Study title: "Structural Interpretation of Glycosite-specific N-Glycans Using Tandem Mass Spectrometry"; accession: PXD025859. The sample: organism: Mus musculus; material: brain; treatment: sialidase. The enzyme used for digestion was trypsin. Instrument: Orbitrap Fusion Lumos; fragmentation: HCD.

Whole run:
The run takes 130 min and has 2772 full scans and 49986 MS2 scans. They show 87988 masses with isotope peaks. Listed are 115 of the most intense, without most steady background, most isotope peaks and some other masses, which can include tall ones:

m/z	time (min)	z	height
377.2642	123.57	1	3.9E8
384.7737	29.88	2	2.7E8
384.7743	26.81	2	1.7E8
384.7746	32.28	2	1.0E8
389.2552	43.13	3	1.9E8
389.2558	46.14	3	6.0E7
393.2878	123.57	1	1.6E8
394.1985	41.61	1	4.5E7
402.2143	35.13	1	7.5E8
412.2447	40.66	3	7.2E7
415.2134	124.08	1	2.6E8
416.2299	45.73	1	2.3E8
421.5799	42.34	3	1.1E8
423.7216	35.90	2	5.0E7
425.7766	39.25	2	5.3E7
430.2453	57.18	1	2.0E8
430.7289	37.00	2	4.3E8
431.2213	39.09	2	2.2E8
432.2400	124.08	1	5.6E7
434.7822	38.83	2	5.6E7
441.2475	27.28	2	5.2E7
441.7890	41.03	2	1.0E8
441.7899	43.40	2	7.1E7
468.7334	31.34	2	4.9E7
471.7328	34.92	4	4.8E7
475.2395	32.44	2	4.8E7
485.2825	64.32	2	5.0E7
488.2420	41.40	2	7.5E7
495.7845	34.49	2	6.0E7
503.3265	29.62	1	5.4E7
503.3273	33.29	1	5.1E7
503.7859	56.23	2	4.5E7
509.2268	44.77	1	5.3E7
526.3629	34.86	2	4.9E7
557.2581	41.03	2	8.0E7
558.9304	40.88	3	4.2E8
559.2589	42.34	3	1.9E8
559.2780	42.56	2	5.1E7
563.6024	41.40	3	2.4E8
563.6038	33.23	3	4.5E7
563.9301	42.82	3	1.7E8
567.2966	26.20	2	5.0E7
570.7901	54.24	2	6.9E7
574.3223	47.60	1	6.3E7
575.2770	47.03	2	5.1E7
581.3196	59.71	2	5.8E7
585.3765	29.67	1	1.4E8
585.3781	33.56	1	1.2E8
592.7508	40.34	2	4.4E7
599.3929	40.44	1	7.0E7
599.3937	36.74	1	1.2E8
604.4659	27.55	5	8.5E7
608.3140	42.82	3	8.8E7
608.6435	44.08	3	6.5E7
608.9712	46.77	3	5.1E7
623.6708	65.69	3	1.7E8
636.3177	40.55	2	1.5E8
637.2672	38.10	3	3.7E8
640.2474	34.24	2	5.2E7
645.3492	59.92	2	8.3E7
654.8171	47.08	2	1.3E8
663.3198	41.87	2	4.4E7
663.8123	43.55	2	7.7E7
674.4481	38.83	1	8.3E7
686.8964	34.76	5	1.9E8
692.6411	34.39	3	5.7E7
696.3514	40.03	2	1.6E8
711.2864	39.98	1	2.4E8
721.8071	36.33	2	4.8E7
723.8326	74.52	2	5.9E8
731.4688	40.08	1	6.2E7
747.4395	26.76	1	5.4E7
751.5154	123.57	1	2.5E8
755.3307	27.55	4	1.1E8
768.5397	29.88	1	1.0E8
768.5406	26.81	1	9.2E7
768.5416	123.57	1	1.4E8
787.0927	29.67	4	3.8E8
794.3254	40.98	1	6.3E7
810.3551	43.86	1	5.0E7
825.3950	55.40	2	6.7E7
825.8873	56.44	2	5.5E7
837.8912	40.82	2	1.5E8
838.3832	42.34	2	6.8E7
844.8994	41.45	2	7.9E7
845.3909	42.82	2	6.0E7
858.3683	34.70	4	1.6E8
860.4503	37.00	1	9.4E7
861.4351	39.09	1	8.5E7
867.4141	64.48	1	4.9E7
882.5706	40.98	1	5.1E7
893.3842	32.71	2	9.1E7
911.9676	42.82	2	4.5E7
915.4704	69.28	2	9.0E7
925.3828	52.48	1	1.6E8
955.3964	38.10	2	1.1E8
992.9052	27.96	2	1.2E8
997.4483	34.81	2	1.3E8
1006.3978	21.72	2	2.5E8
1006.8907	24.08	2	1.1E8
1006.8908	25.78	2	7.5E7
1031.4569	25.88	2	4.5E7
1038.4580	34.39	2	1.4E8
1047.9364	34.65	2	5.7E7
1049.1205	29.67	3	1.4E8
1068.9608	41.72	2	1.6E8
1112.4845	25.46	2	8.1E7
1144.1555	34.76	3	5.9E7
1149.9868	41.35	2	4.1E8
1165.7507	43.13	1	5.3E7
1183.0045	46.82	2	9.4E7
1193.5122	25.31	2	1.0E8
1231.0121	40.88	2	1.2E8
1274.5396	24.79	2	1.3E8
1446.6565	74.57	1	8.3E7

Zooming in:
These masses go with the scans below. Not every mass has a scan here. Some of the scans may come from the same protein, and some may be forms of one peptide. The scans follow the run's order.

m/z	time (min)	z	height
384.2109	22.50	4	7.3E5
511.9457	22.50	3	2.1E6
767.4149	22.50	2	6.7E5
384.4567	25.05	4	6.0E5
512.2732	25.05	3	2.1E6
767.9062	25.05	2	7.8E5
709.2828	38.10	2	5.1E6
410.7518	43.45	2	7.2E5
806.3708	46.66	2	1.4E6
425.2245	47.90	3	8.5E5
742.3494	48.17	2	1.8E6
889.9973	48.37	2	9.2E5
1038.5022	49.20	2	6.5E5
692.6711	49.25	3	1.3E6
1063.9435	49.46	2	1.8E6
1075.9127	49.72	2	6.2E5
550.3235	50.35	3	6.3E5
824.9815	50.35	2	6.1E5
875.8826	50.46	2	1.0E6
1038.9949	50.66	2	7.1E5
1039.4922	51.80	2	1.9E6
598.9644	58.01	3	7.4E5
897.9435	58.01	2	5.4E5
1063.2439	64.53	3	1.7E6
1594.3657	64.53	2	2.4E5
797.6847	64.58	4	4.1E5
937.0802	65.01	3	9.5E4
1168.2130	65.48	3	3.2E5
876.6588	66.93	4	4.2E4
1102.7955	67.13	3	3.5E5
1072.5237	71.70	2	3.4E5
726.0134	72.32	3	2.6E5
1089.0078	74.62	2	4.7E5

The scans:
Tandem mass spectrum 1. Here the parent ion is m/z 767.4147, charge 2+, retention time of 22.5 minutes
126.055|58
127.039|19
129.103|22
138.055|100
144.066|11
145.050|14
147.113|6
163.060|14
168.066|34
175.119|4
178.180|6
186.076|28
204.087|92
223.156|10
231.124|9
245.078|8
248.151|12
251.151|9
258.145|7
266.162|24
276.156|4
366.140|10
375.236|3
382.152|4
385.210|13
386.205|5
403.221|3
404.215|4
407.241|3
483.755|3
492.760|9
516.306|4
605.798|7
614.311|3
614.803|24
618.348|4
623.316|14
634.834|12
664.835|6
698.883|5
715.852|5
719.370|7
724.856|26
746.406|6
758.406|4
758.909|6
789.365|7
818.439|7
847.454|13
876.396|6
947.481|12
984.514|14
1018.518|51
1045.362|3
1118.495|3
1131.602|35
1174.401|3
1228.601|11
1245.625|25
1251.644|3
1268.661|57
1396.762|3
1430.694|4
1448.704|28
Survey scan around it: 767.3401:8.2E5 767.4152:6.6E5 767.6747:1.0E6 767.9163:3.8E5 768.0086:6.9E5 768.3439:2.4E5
Potential peptides:
* HKHIAEVSQEVTR, 99%
Protein: Syntaxin-binding protein 1 (Stxbp1, O08599)
Assigned peaks: y1 = 175.119, y3 = 375.236, y6 = 719.370, y7 = 818.439, y8 = 947.481, y9 = 1018.518, y10 = 1131.602, y11 = 1268.661, y11++ = 634.834, y12 = 1396.762, y12++ = 698.883, b2 = 266.162, b3 = 403.221, b4 = 516.306, y11-NH3 = 1251.644, b2-H2O = 248.151, b3-H2O = 385.210, parent-H2O++ = 758.406, parent-H2O++ isotope = 758.909

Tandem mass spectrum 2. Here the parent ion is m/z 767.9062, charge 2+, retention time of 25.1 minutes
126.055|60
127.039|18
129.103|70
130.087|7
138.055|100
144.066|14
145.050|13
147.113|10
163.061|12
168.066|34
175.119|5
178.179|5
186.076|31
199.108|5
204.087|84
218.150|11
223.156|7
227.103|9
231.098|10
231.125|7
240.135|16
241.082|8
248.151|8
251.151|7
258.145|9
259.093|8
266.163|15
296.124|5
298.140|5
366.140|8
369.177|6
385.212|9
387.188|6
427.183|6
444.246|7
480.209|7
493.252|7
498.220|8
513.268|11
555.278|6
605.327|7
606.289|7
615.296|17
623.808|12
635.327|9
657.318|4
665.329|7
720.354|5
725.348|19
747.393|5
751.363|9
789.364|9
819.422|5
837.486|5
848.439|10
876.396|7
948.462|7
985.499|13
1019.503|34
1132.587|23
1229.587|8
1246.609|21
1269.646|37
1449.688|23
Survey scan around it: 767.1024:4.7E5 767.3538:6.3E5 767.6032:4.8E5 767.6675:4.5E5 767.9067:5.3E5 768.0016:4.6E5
Against scan 1, the neutral mass is about 0.98 Da heavier. Recurring here: that scan's b2 and y1. Moved by the same mass: scan 1's y6 to 720.354, y7 to 819.422, y8 to 948.462, y9 to 1019.503, y10 to 1132.587.
Potential peptides:
* HKHIAEVSQ[Deamidated]EVTR, 90%
Protein: Syntaxin-binding protein 1 (Stxbp1, O08599)
Assigned peaks: y1 = 175.119, y6 = 720.354, y7 = 819.422, y8 = 948.462, y9 = 1019.503, y10 = 1132.587, y11 = 1269.646, y11++ = 635.327, b2 = 266.163, b2-H2O = 248.151, b3-H2O = 385.212

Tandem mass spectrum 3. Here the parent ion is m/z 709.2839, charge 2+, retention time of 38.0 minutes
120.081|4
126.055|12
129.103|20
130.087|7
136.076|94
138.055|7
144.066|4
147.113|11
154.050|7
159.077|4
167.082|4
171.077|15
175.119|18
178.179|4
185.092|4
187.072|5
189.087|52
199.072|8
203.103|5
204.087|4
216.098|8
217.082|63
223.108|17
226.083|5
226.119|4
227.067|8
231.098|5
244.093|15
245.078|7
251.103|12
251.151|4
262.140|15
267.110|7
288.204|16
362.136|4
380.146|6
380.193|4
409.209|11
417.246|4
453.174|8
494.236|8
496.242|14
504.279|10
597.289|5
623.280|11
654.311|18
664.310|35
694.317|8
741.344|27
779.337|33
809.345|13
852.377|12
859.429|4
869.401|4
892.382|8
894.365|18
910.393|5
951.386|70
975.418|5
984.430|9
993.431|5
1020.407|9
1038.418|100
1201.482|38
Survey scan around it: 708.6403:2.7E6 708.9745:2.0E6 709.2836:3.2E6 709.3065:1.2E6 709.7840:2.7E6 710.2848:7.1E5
Potential peptides:
* SEYSGDDC[Carbamidomethyl]SELR, 99%
Protein: Tenascin-R (Tnr, Q8BYI9)
Assigned peaks: y1 = 175.119, y2 = 288.204, y3 = 417.246, y4 = 504.279, y5 = 664.310, y6 = 779.337, y7 = 894.365, y8 = 951.386, y9 = 1038.418, y10 = 1201.482, b2 = 217.082, b3 = 380.146, y9-H2O = 1020.407, b2-H2O = 199.072, b3-H2O = 362.136, a2 = 189.087, int(YS-CO) = 223.108, int(YS) = 251.103, imm(Y) = 136.076

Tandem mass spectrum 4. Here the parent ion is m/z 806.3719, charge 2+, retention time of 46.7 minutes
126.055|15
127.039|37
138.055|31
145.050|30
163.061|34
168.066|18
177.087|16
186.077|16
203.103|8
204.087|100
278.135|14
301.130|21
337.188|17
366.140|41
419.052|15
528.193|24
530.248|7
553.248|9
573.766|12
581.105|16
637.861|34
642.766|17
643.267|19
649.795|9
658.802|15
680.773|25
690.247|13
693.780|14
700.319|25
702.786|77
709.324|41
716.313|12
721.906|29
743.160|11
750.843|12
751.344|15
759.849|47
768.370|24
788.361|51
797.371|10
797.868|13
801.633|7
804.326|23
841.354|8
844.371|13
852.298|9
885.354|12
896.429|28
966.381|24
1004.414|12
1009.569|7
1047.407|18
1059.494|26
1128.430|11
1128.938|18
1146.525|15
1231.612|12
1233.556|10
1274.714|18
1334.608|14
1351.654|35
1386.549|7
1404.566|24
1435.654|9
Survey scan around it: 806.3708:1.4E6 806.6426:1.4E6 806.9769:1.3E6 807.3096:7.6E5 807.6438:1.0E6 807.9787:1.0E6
Potential peptides:
* HYPEAGIQYSSTTTG, 99%
Protein: NADH dehydrogenase [ubiquinone] 1 alpha subcomplex subunit 10, mitochondrial (Ndufa10, Q99LC3)
Assigned peaks: y2 = 177.087, y3 = 278.135, y6 = 553.248, y7 = 716.313, y8 = 844.371, b2 = 301.130, b7 = 768.370, b8 = 896.429, b9 = 1059.494, b9++ = 530.248, b10 = 1146.525, b10++ = 573.766, b11 = 1233.556, b12 = 1334.608, b13 = 1435.654, b12-H2O++ = 658.802, b13-H2O++ = 709.324, b14-H2O++ = 759.849, parent-H2O++ = 797.371, parent-H2O++ isotope = 797.868

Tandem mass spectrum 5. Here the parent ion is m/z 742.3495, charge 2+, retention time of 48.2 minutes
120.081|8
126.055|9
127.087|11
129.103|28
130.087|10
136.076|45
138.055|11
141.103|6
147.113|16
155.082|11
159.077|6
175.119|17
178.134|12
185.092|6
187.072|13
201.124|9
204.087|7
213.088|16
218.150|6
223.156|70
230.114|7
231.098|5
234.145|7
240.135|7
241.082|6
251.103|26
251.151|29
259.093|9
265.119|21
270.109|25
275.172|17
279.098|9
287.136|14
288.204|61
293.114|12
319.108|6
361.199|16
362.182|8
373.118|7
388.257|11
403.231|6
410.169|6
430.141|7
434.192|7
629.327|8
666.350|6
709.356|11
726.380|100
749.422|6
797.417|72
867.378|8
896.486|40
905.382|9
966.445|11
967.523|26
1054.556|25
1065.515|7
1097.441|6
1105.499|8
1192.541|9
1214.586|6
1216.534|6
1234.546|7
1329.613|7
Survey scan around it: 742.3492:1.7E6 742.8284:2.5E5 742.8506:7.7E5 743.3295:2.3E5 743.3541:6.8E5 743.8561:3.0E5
Potential peptides:
* GPDC[Carbamidomethyl]SAVAPPEDLR, 99%
Protein: Tenascin-R (Tnr, Q8BYI9)
Assigned peaks: y1 = 175.119, y2 = 288.204, y3 = 403.231, y5 = 629.327, y6 = 726.380, y7 = 797.417, y8 = 896.486, y9 = 967.523, y10 = 1054.556, y11 = 1214.586, y12 = 1329.613, b2 = 155.082, b3 = 270.109, b4 = 430.141, y6-NH3 = 709.356, a2 = 127.087, int(SA) = 159.077, int(PD-CO) = 185.092, int(PD) = 213.088, int(C[Carbamidomethyl]SA) = 319.108, int(PDC[Carbamidomethyl]) = 373.118

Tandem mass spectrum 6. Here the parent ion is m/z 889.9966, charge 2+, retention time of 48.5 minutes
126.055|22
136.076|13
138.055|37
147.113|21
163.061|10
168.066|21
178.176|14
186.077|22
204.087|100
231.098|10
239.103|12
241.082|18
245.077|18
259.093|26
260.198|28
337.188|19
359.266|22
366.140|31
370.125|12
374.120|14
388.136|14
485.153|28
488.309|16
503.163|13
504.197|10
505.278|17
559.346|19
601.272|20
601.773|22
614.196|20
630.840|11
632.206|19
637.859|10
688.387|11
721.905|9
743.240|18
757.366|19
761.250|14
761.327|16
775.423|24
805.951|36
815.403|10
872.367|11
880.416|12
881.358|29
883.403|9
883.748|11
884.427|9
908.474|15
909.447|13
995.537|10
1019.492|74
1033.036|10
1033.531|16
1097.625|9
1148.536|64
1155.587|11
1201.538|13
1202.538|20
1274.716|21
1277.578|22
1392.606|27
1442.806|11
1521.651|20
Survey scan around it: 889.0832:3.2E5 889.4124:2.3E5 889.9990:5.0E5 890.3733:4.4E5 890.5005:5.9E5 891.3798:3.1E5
Potential peptides:
* PAPAPAPPAPAAPAPGTLSK, 40%
Protein: Voltage-dependent calcium channel gamma-8 subunit (Cacng8, Q8VHW2), if the peptide is right
Assigned peaks: y1 = 147.113, y14 = 1274.716, y14++ = 637.859, y16 = 1442.806, y16++ = 721.905, y18++ = 805.951, b4 = 337.188, b6 = 505.278

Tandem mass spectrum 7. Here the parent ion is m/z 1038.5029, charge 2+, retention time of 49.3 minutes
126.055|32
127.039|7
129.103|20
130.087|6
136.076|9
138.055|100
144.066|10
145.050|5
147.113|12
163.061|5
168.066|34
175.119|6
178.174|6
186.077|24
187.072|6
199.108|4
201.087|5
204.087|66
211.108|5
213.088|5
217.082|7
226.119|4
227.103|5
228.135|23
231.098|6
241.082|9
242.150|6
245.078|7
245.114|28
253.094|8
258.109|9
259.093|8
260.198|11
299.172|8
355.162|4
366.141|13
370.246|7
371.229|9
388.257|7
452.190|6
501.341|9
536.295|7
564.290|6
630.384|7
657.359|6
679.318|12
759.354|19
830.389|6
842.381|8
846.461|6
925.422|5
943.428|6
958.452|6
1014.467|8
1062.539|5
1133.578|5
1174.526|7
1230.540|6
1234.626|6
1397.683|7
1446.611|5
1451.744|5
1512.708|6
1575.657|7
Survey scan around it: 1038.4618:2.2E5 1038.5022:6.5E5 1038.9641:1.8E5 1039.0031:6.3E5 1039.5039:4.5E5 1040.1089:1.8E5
Potential peptides:
* VQAQHDYTATDTDELQLK, 99%
Protein: Myc box-dependent-interacting protein 1 (Bin1, O08539)
Assigned peaks: y1 = 147.113, y2 = 260.198, y3 = 388.257, y4 = 501.341, y5 = 630.384, y7 = 846.461, y9 = 1062.539, y10 = 1133.578, y11 = 1234.626, y12 = 1397.683, y13 = 1512.708, b2 = 228.135, b3 = 299.172, b5 = 564.290, b6 = 679.318, b7 = 842.381, b8 = 943.428, b9 = 1014.467, b11 = 1230.540, b13 = 1446.611, b14 = 1575.657, y1-H2O = 129.103, y1-NH3 = 130.087, y3-H2O = 370.246, y3-NH3 = 371.229, b2-NH3 = 211.108, b8-H2O = 925.422, a5 = 536.295, int(AQHD) = 452.190, imm(Y) = 136.076

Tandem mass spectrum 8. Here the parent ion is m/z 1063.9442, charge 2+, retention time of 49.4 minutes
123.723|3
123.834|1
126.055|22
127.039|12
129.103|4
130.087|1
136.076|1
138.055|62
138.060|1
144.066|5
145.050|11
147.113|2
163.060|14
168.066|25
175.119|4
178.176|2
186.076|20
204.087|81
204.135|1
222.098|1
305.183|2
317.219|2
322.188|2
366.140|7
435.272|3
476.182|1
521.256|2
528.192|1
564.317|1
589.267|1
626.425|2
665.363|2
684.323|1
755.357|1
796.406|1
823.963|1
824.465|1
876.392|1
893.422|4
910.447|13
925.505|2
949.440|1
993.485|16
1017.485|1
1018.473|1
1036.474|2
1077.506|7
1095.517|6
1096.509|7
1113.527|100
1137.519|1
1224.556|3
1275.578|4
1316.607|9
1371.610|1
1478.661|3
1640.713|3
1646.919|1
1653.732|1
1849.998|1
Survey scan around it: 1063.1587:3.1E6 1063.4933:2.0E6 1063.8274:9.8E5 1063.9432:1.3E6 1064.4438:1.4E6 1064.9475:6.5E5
Potential peptides:
* N[Glycan:HexNAc2Hex5]MTEIFR, 90%
Protein: Adhesion G protein-coupled receptor B1 (Adgrb1, Q3UHD1)
Assigned peaks: y1 = 175.119, y2 = 322.188, y3 = 435.272, y4 = 564.317, y5 = 665.363, y6 = 796.406, b4 = 476.182, b5 = 589.267, ox HexNAc fragment = 138.055, ox HexNAc fragment = 144.066, ox HexNAc-2H2O = 168.066, ox HexNAc-H2O = 186.076, ox HexNAc = 204.087, ox HexHexNAc = 366.140, ox Hex2HexNAc = 528.192, Y0 = 910.447, Y1 = 1113.527, Y2 = 1316.607, Y3 = 1478.661, Y4 = 1640.713

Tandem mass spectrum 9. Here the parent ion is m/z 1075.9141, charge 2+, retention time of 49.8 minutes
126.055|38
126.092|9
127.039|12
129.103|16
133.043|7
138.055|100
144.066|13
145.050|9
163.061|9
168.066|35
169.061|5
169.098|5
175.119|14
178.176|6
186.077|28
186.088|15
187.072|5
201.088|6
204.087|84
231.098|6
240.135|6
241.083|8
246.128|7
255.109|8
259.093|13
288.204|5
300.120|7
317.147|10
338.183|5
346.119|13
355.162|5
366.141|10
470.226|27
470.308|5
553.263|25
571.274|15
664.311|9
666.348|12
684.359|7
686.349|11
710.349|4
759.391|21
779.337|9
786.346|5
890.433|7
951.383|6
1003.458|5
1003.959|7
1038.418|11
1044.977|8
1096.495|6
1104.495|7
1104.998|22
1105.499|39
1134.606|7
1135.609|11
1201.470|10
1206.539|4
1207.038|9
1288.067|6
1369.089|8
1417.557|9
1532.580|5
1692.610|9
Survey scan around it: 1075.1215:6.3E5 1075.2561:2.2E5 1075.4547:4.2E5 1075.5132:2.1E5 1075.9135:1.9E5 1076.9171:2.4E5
Against scan 3, this peptide measures about 733.26 Da heavier. Recurring here: that scan's y1, y2, y5, y6, y8 and y9.
Potential peptides:
* GQC[Carbamidomethyl]IC[Carbamidomethyl]DSEYSGDDC[Carbamidomethyl]SELR, 90%
Protein: Tenascin-R (Tnr, Q8BYI9)
Assigned peaks: y1 = 175.119, y2 = 288.204, y5 = 664.311, y6 = 779.337, y8 = 951.383, y9 = 1038.418, y12 = 1417.557, y13 = 1532.580, y14 = 1692.610, b2 = 186.088, b3 = 346.119, b2-NH3 = 169.061, imm(C(cam)) = 133.043

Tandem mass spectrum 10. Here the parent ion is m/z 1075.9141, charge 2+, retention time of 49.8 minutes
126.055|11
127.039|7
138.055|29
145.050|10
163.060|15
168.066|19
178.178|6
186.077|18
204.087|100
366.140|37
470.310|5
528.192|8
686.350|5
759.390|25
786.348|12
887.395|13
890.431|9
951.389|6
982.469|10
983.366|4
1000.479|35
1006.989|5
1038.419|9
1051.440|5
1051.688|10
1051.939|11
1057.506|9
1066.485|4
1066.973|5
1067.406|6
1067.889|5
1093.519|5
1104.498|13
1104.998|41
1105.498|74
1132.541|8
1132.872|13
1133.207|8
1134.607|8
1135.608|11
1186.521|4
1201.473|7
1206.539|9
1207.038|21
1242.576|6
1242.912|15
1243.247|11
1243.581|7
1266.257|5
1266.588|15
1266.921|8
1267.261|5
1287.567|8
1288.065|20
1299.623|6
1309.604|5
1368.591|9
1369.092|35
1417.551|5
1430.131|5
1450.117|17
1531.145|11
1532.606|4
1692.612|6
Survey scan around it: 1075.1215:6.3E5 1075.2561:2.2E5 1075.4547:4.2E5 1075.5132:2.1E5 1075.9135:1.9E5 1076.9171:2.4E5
Same precursor as scan 9 and at about the same time. Shared peaks include that scan's y8, y9, y12, y13 and y14.
Potential peptides:
* GQC[Carbamidomethyl]IC[Carbamidomethyl]DSEYSGDDC[Carbamidomethyl]SELR, 80%
Protein: Tenascin-R (Tnr, Q8BYI9), if the peptide is right
Assigned peaks: y8 = 951.389, y9 = 1038.419, y10 = 1201.473, y12 = 1417.551, y13 = 1532.606, y14 = 1692.612, y16++ = 983.366, parent-NH3++ = 1067.406

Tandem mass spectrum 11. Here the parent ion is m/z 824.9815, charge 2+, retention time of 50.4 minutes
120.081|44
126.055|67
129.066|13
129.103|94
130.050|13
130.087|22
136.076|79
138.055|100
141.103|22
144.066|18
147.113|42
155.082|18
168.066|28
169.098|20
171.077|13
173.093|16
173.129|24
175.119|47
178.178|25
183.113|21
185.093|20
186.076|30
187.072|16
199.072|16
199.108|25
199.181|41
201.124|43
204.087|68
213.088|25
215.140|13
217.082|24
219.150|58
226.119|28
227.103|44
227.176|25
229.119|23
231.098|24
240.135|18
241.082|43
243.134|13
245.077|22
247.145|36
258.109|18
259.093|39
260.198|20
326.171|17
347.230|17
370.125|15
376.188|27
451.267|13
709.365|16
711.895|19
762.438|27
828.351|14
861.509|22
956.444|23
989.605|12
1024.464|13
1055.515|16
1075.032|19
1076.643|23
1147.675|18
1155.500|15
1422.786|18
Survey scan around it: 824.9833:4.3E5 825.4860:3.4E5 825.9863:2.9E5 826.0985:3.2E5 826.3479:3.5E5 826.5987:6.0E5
Potential peptides:
* ILSSTASKVSSAGLSLK, 99%
Protein: Alpha-internexin (Ina, P46660)
Assigned peaks: y1 = 147.113, y2 = 260.198, y3 = 347.230, y8 = 762.438, y9 = 861.509, y10 = 989.605, y11 = 1076.643, y12 = 1147.675, y15 = 1422.786, y15++ = 711.895, b2 = 227.176, y1-H2O = 129.103, y1-NH3 = 130.087, a2 = 199.181

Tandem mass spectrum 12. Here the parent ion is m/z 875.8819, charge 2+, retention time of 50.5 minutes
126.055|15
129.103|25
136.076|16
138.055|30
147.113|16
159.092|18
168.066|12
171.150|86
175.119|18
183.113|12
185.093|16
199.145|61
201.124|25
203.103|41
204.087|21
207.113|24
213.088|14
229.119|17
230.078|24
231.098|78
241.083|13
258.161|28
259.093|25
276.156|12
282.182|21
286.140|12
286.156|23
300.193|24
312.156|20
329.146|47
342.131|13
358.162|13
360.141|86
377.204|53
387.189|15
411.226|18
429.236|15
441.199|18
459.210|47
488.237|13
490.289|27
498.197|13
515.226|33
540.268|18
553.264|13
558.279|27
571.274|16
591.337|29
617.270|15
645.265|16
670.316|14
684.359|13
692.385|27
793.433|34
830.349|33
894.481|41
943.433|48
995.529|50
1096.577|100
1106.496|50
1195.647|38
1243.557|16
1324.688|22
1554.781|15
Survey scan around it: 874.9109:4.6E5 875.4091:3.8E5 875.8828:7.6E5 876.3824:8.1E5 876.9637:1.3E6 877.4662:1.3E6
Potential peptides:
* SFGSEHYLC[Carbamidomethyl]SASSYR, 75%
* SFGSEHYLC[Carbamidomethyl]ASSSYR, 15%
Protein: Alpha-internexin (Ina, P46660), if the peptide is right
Assigned peaks, taking the likeliest candidate: y1 = 175.119, y6 = 670.316, y7 = 830.349, y8 = 943.433, y9 = 1106.496, y10 = 1243.557, b6 = 645.265, a2 = 207.113, a6 = 617.270, imm(Y) = 136.076

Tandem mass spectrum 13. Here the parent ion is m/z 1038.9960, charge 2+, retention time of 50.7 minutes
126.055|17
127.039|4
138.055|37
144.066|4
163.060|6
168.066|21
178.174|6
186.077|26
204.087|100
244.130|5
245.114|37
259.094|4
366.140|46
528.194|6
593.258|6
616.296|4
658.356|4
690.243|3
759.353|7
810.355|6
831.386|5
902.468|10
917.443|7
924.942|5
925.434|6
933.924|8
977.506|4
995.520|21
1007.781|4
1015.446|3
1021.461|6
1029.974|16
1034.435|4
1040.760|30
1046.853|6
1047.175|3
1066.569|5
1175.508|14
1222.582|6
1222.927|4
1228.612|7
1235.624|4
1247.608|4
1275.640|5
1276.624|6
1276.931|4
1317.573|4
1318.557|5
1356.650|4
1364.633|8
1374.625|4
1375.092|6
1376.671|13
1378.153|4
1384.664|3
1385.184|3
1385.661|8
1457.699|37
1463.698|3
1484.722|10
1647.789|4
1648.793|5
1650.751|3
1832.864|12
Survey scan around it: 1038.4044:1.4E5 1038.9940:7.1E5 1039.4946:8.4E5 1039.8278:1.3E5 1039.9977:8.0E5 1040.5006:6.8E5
Potential peptides: unknown

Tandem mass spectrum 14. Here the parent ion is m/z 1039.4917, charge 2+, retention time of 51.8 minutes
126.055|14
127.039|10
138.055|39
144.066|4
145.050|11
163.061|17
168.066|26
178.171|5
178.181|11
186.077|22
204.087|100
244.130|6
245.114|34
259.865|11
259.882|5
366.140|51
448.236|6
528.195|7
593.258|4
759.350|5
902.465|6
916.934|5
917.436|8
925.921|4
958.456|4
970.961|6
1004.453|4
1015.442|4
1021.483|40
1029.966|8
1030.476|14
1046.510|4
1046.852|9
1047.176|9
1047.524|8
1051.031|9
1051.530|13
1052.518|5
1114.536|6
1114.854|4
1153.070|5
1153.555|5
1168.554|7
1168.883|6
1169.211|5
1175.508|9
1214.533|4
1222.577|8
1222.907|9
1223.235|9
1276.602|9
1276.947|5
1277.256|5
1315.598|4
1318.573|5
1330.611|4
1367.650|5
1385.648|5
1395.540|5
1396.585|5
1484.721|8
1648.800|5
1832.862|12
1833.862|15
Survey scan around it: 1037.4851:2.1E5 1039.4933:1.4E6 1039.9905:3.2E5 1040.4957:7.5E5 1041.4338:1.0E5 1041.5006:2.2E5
Potential peptides: no peptide assigned

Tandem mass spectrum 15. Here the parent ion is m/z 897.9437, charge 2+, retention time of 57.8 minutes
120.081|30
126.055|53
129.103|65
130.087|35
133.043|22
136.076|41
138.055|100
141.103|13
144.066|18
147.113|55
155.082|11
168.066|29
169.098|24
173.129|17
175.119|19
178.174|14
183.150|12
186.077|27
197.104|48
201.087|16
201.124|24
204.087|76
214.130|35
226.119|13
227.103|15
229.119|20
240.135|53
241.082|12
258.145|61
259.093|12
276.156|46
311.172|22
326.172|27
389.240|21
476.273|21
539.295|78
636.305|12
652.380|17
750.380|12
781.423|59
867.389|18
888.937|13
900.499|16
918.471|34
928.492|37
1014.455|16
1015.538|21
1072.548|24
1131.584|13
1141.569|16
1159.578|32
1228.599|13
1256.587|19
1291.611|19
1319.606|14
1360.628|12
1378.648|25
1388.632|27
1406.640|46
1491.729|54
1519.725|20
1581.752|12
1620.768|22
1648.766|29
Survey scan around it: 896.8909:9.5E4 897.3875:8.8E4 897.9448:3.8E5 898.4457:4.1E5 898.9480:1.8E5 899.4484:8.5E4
Potential peptides:
* GRPLDIEFSGSC[Carbamidomethyl]SLEK, 99%
Protein: NADH dehydrogenase [ubiquinone] 1 alpha subcomplex subunit 10, mitochondrial (Ndufa10, Q99LC3)
Assigned peaks: y1 = 147.113, y2 = 276.156, y3 = 389.240, y4 = 476.273, y5 = 636.305, y8 = 867.389, y9 = 1014.455, y11 = 1256.587, y14 = 1581.752, b2 = 214.130, b5 = 539.295, b6 = 652.380, b7 = 781.423, b8 = 928.492, b10 = 1072.548, b11 = 1159.578, b12 = 1319.606, b13 = 1406.640, b14 = 1519.725, b15 = 1648.766, y1-H2O = 129.103, y1-NH3 = 130.087, y2-H2O = 258.145, b2-NH3 = 197.104, b11-H2O = 1141.569, b13-H2O = 1388.632, a8 = 900.499, a11 = 1131.584, a12 = 1291.611, a13 = 1378.648, a14 = 1491.729, a15 = 1620.768, parent-H2O++ = 888.937, int(SL-CO) = 173.129, int(SL) = 201.124, int(LD) = 229.119, int(PLD) = 326.172, imm(F) = 120.081, imm(C(cam)) = 133.043

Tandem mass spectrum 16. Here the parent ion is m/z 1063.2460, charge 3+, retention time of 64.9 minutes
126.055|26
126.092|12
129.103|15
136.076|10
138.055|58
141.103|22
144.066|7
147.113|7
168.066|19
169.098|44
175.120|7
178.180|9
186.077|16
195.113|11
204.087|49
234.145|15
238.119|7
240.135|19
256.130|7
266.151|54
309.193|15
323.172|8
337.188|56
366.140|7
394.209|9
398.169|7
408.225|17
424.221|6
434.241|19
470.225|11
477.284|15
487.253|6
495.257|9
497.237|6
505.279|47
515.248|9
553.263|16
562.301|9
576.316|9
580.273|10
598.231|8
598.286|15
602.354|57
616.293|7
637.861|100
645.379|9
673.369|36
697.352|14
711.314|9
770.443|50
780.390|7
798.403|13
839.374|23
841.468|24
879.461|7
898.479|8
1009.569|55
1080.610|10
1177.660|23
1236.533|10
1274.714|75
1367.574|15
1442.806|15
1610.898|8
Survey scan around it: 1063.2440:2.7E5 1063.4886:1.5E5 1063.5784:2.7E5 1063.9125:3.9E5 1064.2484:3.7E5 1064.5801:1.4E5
Potential peptides:
* EAASGVTVTVTGPPAAPAPAPAPPAPAAPAPGTLSK, 90%
Protein: Voltage-dependent calcium channel gamma-8 subunit (Cacng8, Q8VHW2)
Assigned peaks: y1 = 147.113, y2 = 234.145, y6 = 602.354, y8 = 770.443, y11 = 1009.569, y12 = 1080.610, y13 = 1177.660, y14 = 1274.714, y14++ = 637.861, y16 = 1442.806, y18 = 1610.898, b6 = 515.248, b7 = 616.293, y1-H2O = 129.103, b5-H2O = 398.169, b6-H2O = 497.237, b7-H2O = 598.286, b8-H2O = 697.352, b9-H2O = 798.403, a6 = 487.253, int(PA-CO) = 141.103, int(PA) = 169.098, int(PP) = 195.113, int(TGP-H2O) = 238.119, int(PAA) = 240.135, int(TGP) = 256.130, int(PPA) = 266.151, int(GPPA) = 323.172, int(PPAA) = 337.188, int(PAAPA) = 408.225, int(PAPGT) = 424.221, int(PPAAP) = 434.241, int(PPAAPA) = 505.279

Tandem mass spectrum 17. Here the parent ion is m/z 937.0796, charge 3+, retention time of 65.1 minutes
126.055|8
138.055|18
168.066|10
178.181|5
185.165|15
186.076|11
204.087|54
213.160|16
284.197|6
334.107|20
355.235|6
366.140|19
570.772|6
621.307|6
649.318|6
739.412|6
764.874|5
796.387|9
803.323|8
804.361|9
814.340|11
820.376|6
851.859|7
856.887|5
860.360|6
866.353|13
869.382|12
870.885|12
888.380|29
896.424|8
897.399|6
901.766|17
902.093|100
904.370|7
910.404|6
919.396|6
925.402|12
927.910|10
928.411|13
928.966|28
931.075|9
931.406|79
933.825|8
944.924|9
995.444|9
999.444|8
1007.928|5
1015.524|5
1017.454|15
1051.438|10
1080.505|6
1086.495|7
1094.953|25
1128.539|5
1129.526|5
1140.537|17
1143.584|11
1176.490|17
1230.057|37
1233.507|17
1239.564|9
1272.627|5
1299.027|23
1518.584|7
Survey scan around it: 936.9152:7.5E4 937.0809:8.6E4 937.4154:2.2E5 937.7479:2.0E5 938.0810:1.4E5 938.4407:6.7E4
Potential peptides:
* LVMNYSSSSQ[Deamidated]EMGDHQ[Deamidated]YTIIC[Carbamidomethyl]SEK, 70%
Protein: Syntaxin-binding protein 5-like (Stxbp5l, Q5DQR4), if the peptide is right
Assigned peaks: y17++ = 1007.928, y18++ = 1051.438, y19++ = 1094.953, y20++ = 1176.490, y21++ = 1233.507, y22++ = 1299.027, y22+++ = 866.353, b2 = 213.160, b5 = 621.307, a2 = 185.165, parent-H2O+++ = 931.075

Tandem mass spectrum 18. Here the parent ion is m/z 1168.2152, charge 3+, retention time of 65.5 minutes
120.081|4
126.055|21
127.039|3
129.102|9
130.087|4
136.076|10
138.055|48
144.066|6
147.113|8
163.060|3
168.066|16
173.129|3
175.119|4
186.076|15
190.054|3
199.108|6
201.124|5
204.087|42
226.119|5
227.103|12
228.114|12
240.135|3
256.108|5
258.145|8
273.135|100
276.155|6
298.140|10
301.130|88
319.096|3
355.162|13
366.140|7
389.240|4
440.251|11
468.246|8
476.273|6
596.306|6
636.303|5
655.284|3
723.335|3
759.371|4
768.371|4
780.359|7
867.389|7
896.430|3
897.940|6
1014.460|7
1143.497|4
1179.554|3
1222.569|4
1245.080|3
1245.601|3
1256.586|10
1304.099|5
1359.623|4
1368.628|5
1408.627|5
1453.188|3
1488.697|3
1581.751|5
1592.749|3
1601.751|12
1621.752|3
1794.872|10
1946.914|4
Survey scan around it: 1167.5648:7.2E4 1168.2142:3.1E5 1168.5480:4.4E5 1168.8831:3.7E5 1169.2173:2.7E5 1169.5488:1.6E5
Against scan 15, this peptide measures about 1707.75 Da heavier. Recurring here: scan 15's y2, y3, y4, y5, y8, y9, y11 and y14.
Potential peptides:
* HYPEAGIQYSSTTTGDGRPLDIEFSGSC[Carbamidomethyl]SLEK, 99%
Protein: NADH dehydrogenase [ubiquinone] 1 alpha subcomplex subunit 10, mitochondrial (Ndufa10, Q99LC3)
Assigned peaks: y1 = 147.113, y2 = 276.155, y3 = 389.240, y4 = 476.273, y5 = 636.303, y6 = 723.335, y7 = 780.359, y8 = 867.389, y9 = 1014.460, y10 = 1143.497, y11 = 1256.586, y14 = 1581.751, y16 = 1794.872, y16++ = 897.940, y23++ = 1222.569, y24++ = 1304.099, y27++ = 1453.188, y28++ = 1488.697, y30++ = 1601.751, b2 = 301.130, b6 = 655.284, b7 = 768.371, b8 = 896.430, b23++ = 1245.080, y1-H2O = 129.102, y1-NH3 = 130.087, y2-H2O = 258.145, y25-NH3++ = 1359.623, y30-H2O++ = 1592.749, a2 = 273.135, int(SL-CO) = 173.129, int(PE-CO) = 199.108, int(SL) = 201.124, int(PE) = 227.103, int(PEA) = 298.140, int(PEAG) = 355.162, int(PEAGI) = 468.246, int(PEAGIQ) = 596.306, imm(F) = 120.081, imm(Y) = 136.076

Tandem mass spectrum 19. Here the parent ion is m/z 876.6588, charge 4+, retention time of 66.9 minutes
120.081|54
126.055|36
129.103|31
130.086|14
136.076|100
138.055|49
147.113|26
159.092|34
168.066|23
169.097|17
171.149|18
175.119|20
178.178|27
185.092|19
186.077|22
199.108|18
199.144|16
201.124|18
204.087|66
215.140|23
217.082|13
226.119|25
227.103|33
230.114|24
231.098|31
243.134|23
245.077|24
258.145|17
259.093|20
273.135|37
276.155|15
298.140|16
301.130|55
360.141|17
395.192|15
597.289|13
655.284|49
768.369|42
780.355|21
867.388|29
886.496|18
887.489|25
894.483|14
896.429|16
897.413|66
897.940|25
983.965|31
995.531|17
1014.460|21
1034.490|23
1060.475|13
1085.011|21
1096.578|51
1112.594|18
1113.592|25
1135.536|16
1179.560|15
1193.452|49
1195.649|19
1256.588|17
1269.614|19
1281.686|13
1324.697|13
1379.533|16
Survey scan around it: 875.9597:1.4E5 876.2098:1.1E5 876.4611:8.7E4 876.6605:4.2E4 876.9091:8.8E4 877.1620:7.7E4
Compared with scan 18, this peptide measures about 0.98 Da heavier. Shared peaks include scan 18's b7, y1, y2, y7, y8, y9, y11 and y16++. Shifted by that mass: that scan's b8 to 897.413.
Potential peptides:
* HYPEAGIQ[Deamidated]YSSTTTGDGRPLDIEFSGSC[Carbamidomethyl]SLEK, 90%
* HYPEAGIQYSSTTTGDGRPLDIEFSGSC[Carbamidomethyl]SLEK selected as M+1, 5%
Protein: NADH dehydrogenase [ubiquinone] 1 alpha subcomplex subunit 10, mitochondrial (Ndufa10, Q99LC3)
Assigned peaks, taking the likeliest candidate: y1 = 147.113, y2 = 276.155, y7 = 780.355, y8 = 867.388, y9 = 1014.460, y11 = 1256.588, y16++ = 897.940, y18++ = 983.965, y19++ = 1034.490, y20++ = 1085.011, y21++ = 1135.536, b2 = 301.130, b6 = 655.284, b7 = 768.369, b8 = 897.413, b9 = 1060.475, y1-H2O = 129.103, y1-NH3 = 130.086, y2-H2O = 258.145, a2 = 273.135, int(PE-CO) = 199.108, int(SL) = 201.124, int(IQ[Deamidated]-CO) = 215.140, int(PE) = 227.103, int(IQ[Deamidated]) = 243.134, int(PEA) = 298.140, int(PEAGIQ[Deamidated]) = 597.289, imm(F) = 120.081, imm(Y) = 136.076

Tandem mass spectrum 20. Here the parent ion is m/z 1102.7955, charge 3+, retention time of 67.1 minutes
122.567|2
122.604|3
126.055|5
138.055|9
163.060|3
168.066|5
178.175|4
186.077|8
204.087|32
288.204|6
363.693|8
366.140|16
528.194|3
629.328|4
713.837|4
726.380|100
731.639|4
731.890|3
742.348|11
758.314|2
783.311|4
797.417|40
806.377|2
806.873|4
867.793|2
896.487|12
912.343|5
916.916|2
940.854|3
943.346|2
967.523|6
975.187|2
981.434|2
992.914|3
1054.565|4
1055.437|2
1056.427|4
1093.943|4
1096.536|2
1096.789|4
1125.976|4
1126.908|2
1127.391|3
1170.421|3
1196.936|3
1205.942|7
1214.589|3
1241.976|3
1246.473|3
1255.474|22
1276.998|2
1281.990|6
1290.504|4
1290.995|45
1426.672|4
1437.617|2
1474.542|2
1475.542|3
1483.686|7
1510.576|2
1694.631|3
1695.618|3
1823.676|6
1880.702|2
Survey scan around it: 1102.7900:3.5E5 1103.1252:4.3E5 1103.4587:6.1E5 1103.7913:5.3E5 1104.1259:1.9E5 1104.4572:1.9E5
Relative to scan 5, the neutral mass is about 1822.68 Da heavier. Recurring here: that scan's y2, y5, y6, y7, y8, y9, y10 and y11.
Potential peptides:
* GHC[Carbamidomethyl]Q[Deamidated]EGLC[Carbamidomethyl]IC[Carbamidomethyl]EEGYQ[Deamidated]GPDC[Carbamidomethyl]SAVAPPEDLR, 90%
Protein: Tenascin-R (Tnr, Q8BYI9)
Assigned peaks: y2 = 288.204, y5 = 629.328, y6 = 726.380, y6++ = 363.693, y7 = 797.417, y8 = 896.487, y9 = 967.523, y10 = 1054.565, y11 = 1214.589, y13 = 1426.672, y13++ = 713.837, y14 = 1483.686, y14++ = 742.348, y15++ = 806.873, y17++ = 916.916, y18++ = 981.434, y20++ = 1125.976, b7 = 783.311, b8 = 943.346, b9 = 1056.427, b12 = 1474.542, b14 = 1694.631, b15 = 1823.676, b15++ = 912.343, b16 = 1880.702, b16++ = 940.854, b19++ = 1126.908, b20++ = 1170.421, b21++ = 1205.942, b22++ = 1255.474, b23++ = 1290.995, b21-H2O++ = 1196.936, b22-H2O++ = 1246.473, b23-H2O++ = 1281.990, parent-H2O+++ = 1096.789, b12 isotope = 1475.542

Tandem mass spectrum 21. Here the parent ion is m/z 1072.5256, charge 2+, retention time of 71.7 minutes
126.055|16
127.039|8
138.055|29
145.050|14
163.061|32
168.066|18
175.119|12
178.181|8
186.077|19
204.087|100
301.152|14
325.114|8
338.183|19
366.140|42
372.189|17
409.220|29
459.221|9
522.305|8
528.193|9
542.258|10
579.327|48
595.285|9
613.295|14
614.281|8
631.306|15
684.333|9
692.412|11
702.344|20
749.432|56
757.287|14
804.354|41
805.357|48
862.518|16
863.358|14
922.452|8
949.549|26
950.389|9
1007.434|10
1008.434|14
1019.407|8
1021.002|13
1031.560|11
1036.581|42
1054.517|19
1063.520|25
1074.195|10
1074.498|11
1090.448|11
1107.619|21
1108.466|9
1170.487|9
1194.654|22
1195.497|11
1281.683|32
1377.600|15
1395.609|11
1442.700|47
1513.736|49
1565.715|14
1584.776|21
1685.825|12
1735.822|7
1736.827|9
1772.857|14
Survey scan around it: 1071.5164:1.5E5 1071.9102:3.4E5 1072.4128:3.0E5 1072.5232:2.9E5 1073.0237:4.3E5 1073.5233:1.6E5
Potential peptides: unknown

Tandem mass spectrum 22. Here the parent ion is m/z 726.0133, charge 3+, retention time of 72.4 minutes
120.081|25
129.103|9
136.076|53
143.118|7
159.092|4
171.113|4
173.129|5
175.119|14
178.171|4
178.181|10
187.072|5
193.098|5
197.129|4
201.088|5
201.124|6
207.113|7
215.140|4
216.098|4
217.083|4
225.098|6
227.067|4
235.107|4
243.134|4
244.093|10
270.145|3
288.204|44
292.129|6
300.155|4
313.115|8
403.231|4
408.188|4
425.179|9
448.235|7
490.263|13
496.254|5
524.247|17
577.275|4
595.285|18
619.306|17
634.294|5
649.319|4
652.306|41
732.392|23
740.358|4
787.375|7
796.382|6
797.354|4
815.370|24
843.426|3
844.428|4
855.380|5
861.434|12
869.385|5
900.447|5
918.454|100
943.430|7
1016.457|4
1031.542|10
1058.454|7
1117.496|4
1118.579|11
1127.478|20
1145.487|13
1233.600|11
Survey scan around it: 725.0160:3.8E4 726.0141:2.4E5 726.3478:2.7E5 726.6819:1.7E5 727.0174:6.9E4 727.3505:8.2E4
Potential peptides:
* HSAEVAGYQDSIGQ[Deamidated]LESDLR, 99%
Protein: Alpha-internexin (Ina, P46660)
Assigned peaks: y1 = 175.119, y2 = 288.204, y3 = 403.231, y4 = 490.263, y5 = 619.306, y6 = 732.392, y7 = 861.434, y8 = 918.454, y9 = 1031.542, y10 = 1118.579, y11 = 1233.600, b2 = 225.098, b4 = 425.179, b5 = 524.247, b6 = 595.285, b7 = 652.306, b8 = 815.370, b8++ = 408.188, b9 = 943.430, b10 = 1058.454, b11 = 1145.487, y7-H2O = 843.426, y8-H2O = 900.447, b6-H2O = 577.275, b7-H2O = 634.294, b8-H2O = 797.354, b11-H2O = 1127.478, a5 = 496.254, a8 = 787.375, a11 = 1117.496, int(VA-CO) = 143.118, int(VA) = 171.113, int(SI-CO) = 173.129, int(GQ[Deamidated]) = 187.072, int(AE) = 201.088, int(SI) = 201.124, int(Q[Deamidated]L-CO) = 215.140, int(QD-CO) = 216.098, int(ES) = 217.083, int(Q[Deamidated]L) = 243.134, int(QD) = 244.093, int(YQ) = 292.129, int(AEV) = 300.155, imm(Y) = 136.076, y7-H2O isotope = 844.428

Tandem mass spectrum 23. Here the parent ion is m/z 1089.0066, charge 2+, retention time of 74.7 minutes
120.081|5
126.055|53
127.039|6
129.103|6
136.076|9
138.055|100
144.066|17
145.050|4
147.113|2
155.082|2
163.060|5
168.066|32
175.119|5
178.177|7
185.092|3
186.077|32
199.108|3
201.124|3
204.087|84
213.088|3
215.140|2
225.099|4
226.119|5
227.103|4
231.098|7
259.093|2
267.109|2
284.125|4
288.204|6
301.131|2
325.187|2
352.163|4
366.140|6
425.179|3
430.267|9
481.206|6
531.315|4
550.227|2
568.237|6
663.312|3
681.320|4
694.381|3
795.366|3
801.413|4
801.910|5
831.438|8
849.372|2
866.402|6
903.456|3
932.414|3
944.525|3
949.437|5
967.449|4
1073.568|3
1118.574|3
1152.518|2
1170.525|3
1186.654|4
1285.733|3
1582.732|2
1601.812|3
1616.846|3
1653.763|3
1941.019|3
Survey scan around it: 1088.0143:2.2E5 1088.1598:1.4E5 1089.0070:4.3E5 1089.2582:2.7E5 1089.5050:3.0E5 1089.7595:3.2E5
Potential peptides:
* HSAEVAGYQ[Deamidated]DSIGQ[Deamidated]LESDLR, 50%
Protein: Alpha-internexin (Ina, P46660), if the peptide is right
Assigned peaks: y1 = 175.119, y2 = 288.204, y10 = 1118.574, y14 = 1582.732, y15 = 1653.763, b2 = 225.099, b4 = 425.179, imm(Y) = 136.076

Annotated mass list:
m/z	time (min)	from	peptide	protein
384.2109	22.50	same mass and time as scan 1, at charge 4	HKHIAEVSQEVTR	Stxbp1
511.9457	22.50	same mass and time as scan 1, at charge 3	HKHIAEVSQEVTR	Stxbp1
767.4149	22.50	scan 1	HKHIAEVSQEVTR	Stxbp1
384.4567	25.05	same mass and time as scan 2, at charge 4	HKHIAEVSQ[Deamidated]EVTR	Stxbp1
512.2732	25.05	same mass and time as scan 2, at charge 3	HKHIAEVSQ[Deamidated]EVTR	Stxbp1
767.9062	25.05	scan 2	HKHIAEVSQ[Deamidated]EVTR	Stxbp1
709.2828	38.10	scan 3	SEYSGDDC[Carbamidomethyl]SELR	Tnr
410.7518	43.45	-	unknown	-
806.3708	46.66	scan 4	HYPEAGIQYSSTTTG	Ndufa10
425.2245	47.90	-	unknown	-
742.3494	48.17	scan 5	GPDC[Carbamidomethyl]SAVAPPEDLR	Tnr
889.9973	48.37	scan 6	PAPAPAPPAPAAPAPGTLSK (only a guess)	Cacng8, if the peptide is right
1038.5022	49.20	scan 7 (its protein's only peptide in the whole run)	VQAQHDYTATDTDELQLK	Bin1 (rests on one peptide)
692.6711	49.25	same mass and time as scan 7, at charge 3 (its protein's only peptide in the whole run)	VQAQHDYTATDTDELQLK	Bin1 (rests on one peptide)
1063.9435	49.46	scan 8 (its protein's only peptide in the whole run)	N[Glycan:HexNAc2Hex5]MTEIFR	Adgrb1 (rests on one peptide)
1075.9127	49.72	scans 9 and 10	GQC[Carbamidomethyl]IC[Carbamidomethyl]DSEYSGDDC[Carbamidomethyl]SELR	Tnr
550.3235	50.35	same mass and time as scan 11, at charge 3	ILSSTASKVSSAGLSLK	Ina
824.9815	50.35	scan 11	ILSSTASKVSSAGLSLK	Ina
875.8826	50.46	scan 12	SFGSEHYLC[Carbamidomethyl]SASSYR (uncertain)	Ina, if the peptide is right
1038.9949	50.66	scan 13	unknown	-
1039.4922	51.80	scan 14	unknown	-
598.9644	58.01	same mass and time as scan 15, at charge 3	GRPLDIEFSGSC[Carbamidomethyl]SLEK	Ndufa10
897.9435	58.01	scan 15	GRPLDIEFSGSC[Carbamidomethyl]SLEK	Ndufa10
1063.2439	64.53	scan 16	EAASGVTVTVTGPPAAPAPAPAPPAPAAPAPGTLSK	Cacng8
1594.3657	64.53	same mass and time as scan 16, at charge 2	EAASGVTVTVTGPPAAPAPAPAPPAPAAPAPGTLSK	Cacng8
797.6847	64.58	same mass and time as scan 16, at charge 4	EAASGVTVTVTGPPAAPAPAPAPPAPAAPAPGTLSK	Cacng8
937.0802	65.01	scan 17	LVMNYSSSSQ[Deamidated]EMGDHQ[Deamidated]YTIIC[Carbamidomethyl]SEK (uncertain)	Stxbp5l, if the peptide is right
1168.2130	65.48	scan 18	HYPEAGIQYSSTTTGDGRPLDIEFSGSC[Carbamidomethyl]SLEK	Ndufa10
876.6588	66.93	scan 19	HYPEAGIQ[Deamidated]YSSTTTGDGRPLDIEFSGSC[Carbamidomethyl]SLEK	Ndufa10
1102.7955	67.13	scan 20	GHC[Carbamidomethyl]Q[Deamidated]EGLC[Carbamidomethyl]IC[Carbamidomethyl]EEGYQ[Deamidated]GPDC[Carbamidomethyl]SAVAPPEDLR	Tnr
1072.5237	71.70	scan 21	unknown	-
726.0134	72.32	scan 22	HSAEVAGYQDSIGQ[Deamidated]LESDLR	Ina
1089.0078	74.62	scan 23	HSAEVAGYQ[Deamidated]DSIGQ[Deamidated]LESDLR (only a guess)	Ina, if the peptide is right

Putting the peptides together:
- Scans 3, 5, 9 and 20: 4 peptides of Tenascin-R (Tnr, Q8BYI9). These scans cover residues 217-234 and 305-333 of its 1358 residues. Scan 10 may belong here too.
- Scans 4, 15, 18 and 19: 3 peptides of NADH dehydrogenase [ubiquinone] 1 alpha subcomplex subunit 10, mitochondrial (Ndufa10, Q99LC3). These scans cover residues 85-116 of its 355 residues.
- Scans 11 and 22: 2 peptides of Alpha-internexin (Ina, P46660). These scans cover residues 347-366 and 431-447 of its 501 residues. Scans 12 and 23 may belong here too.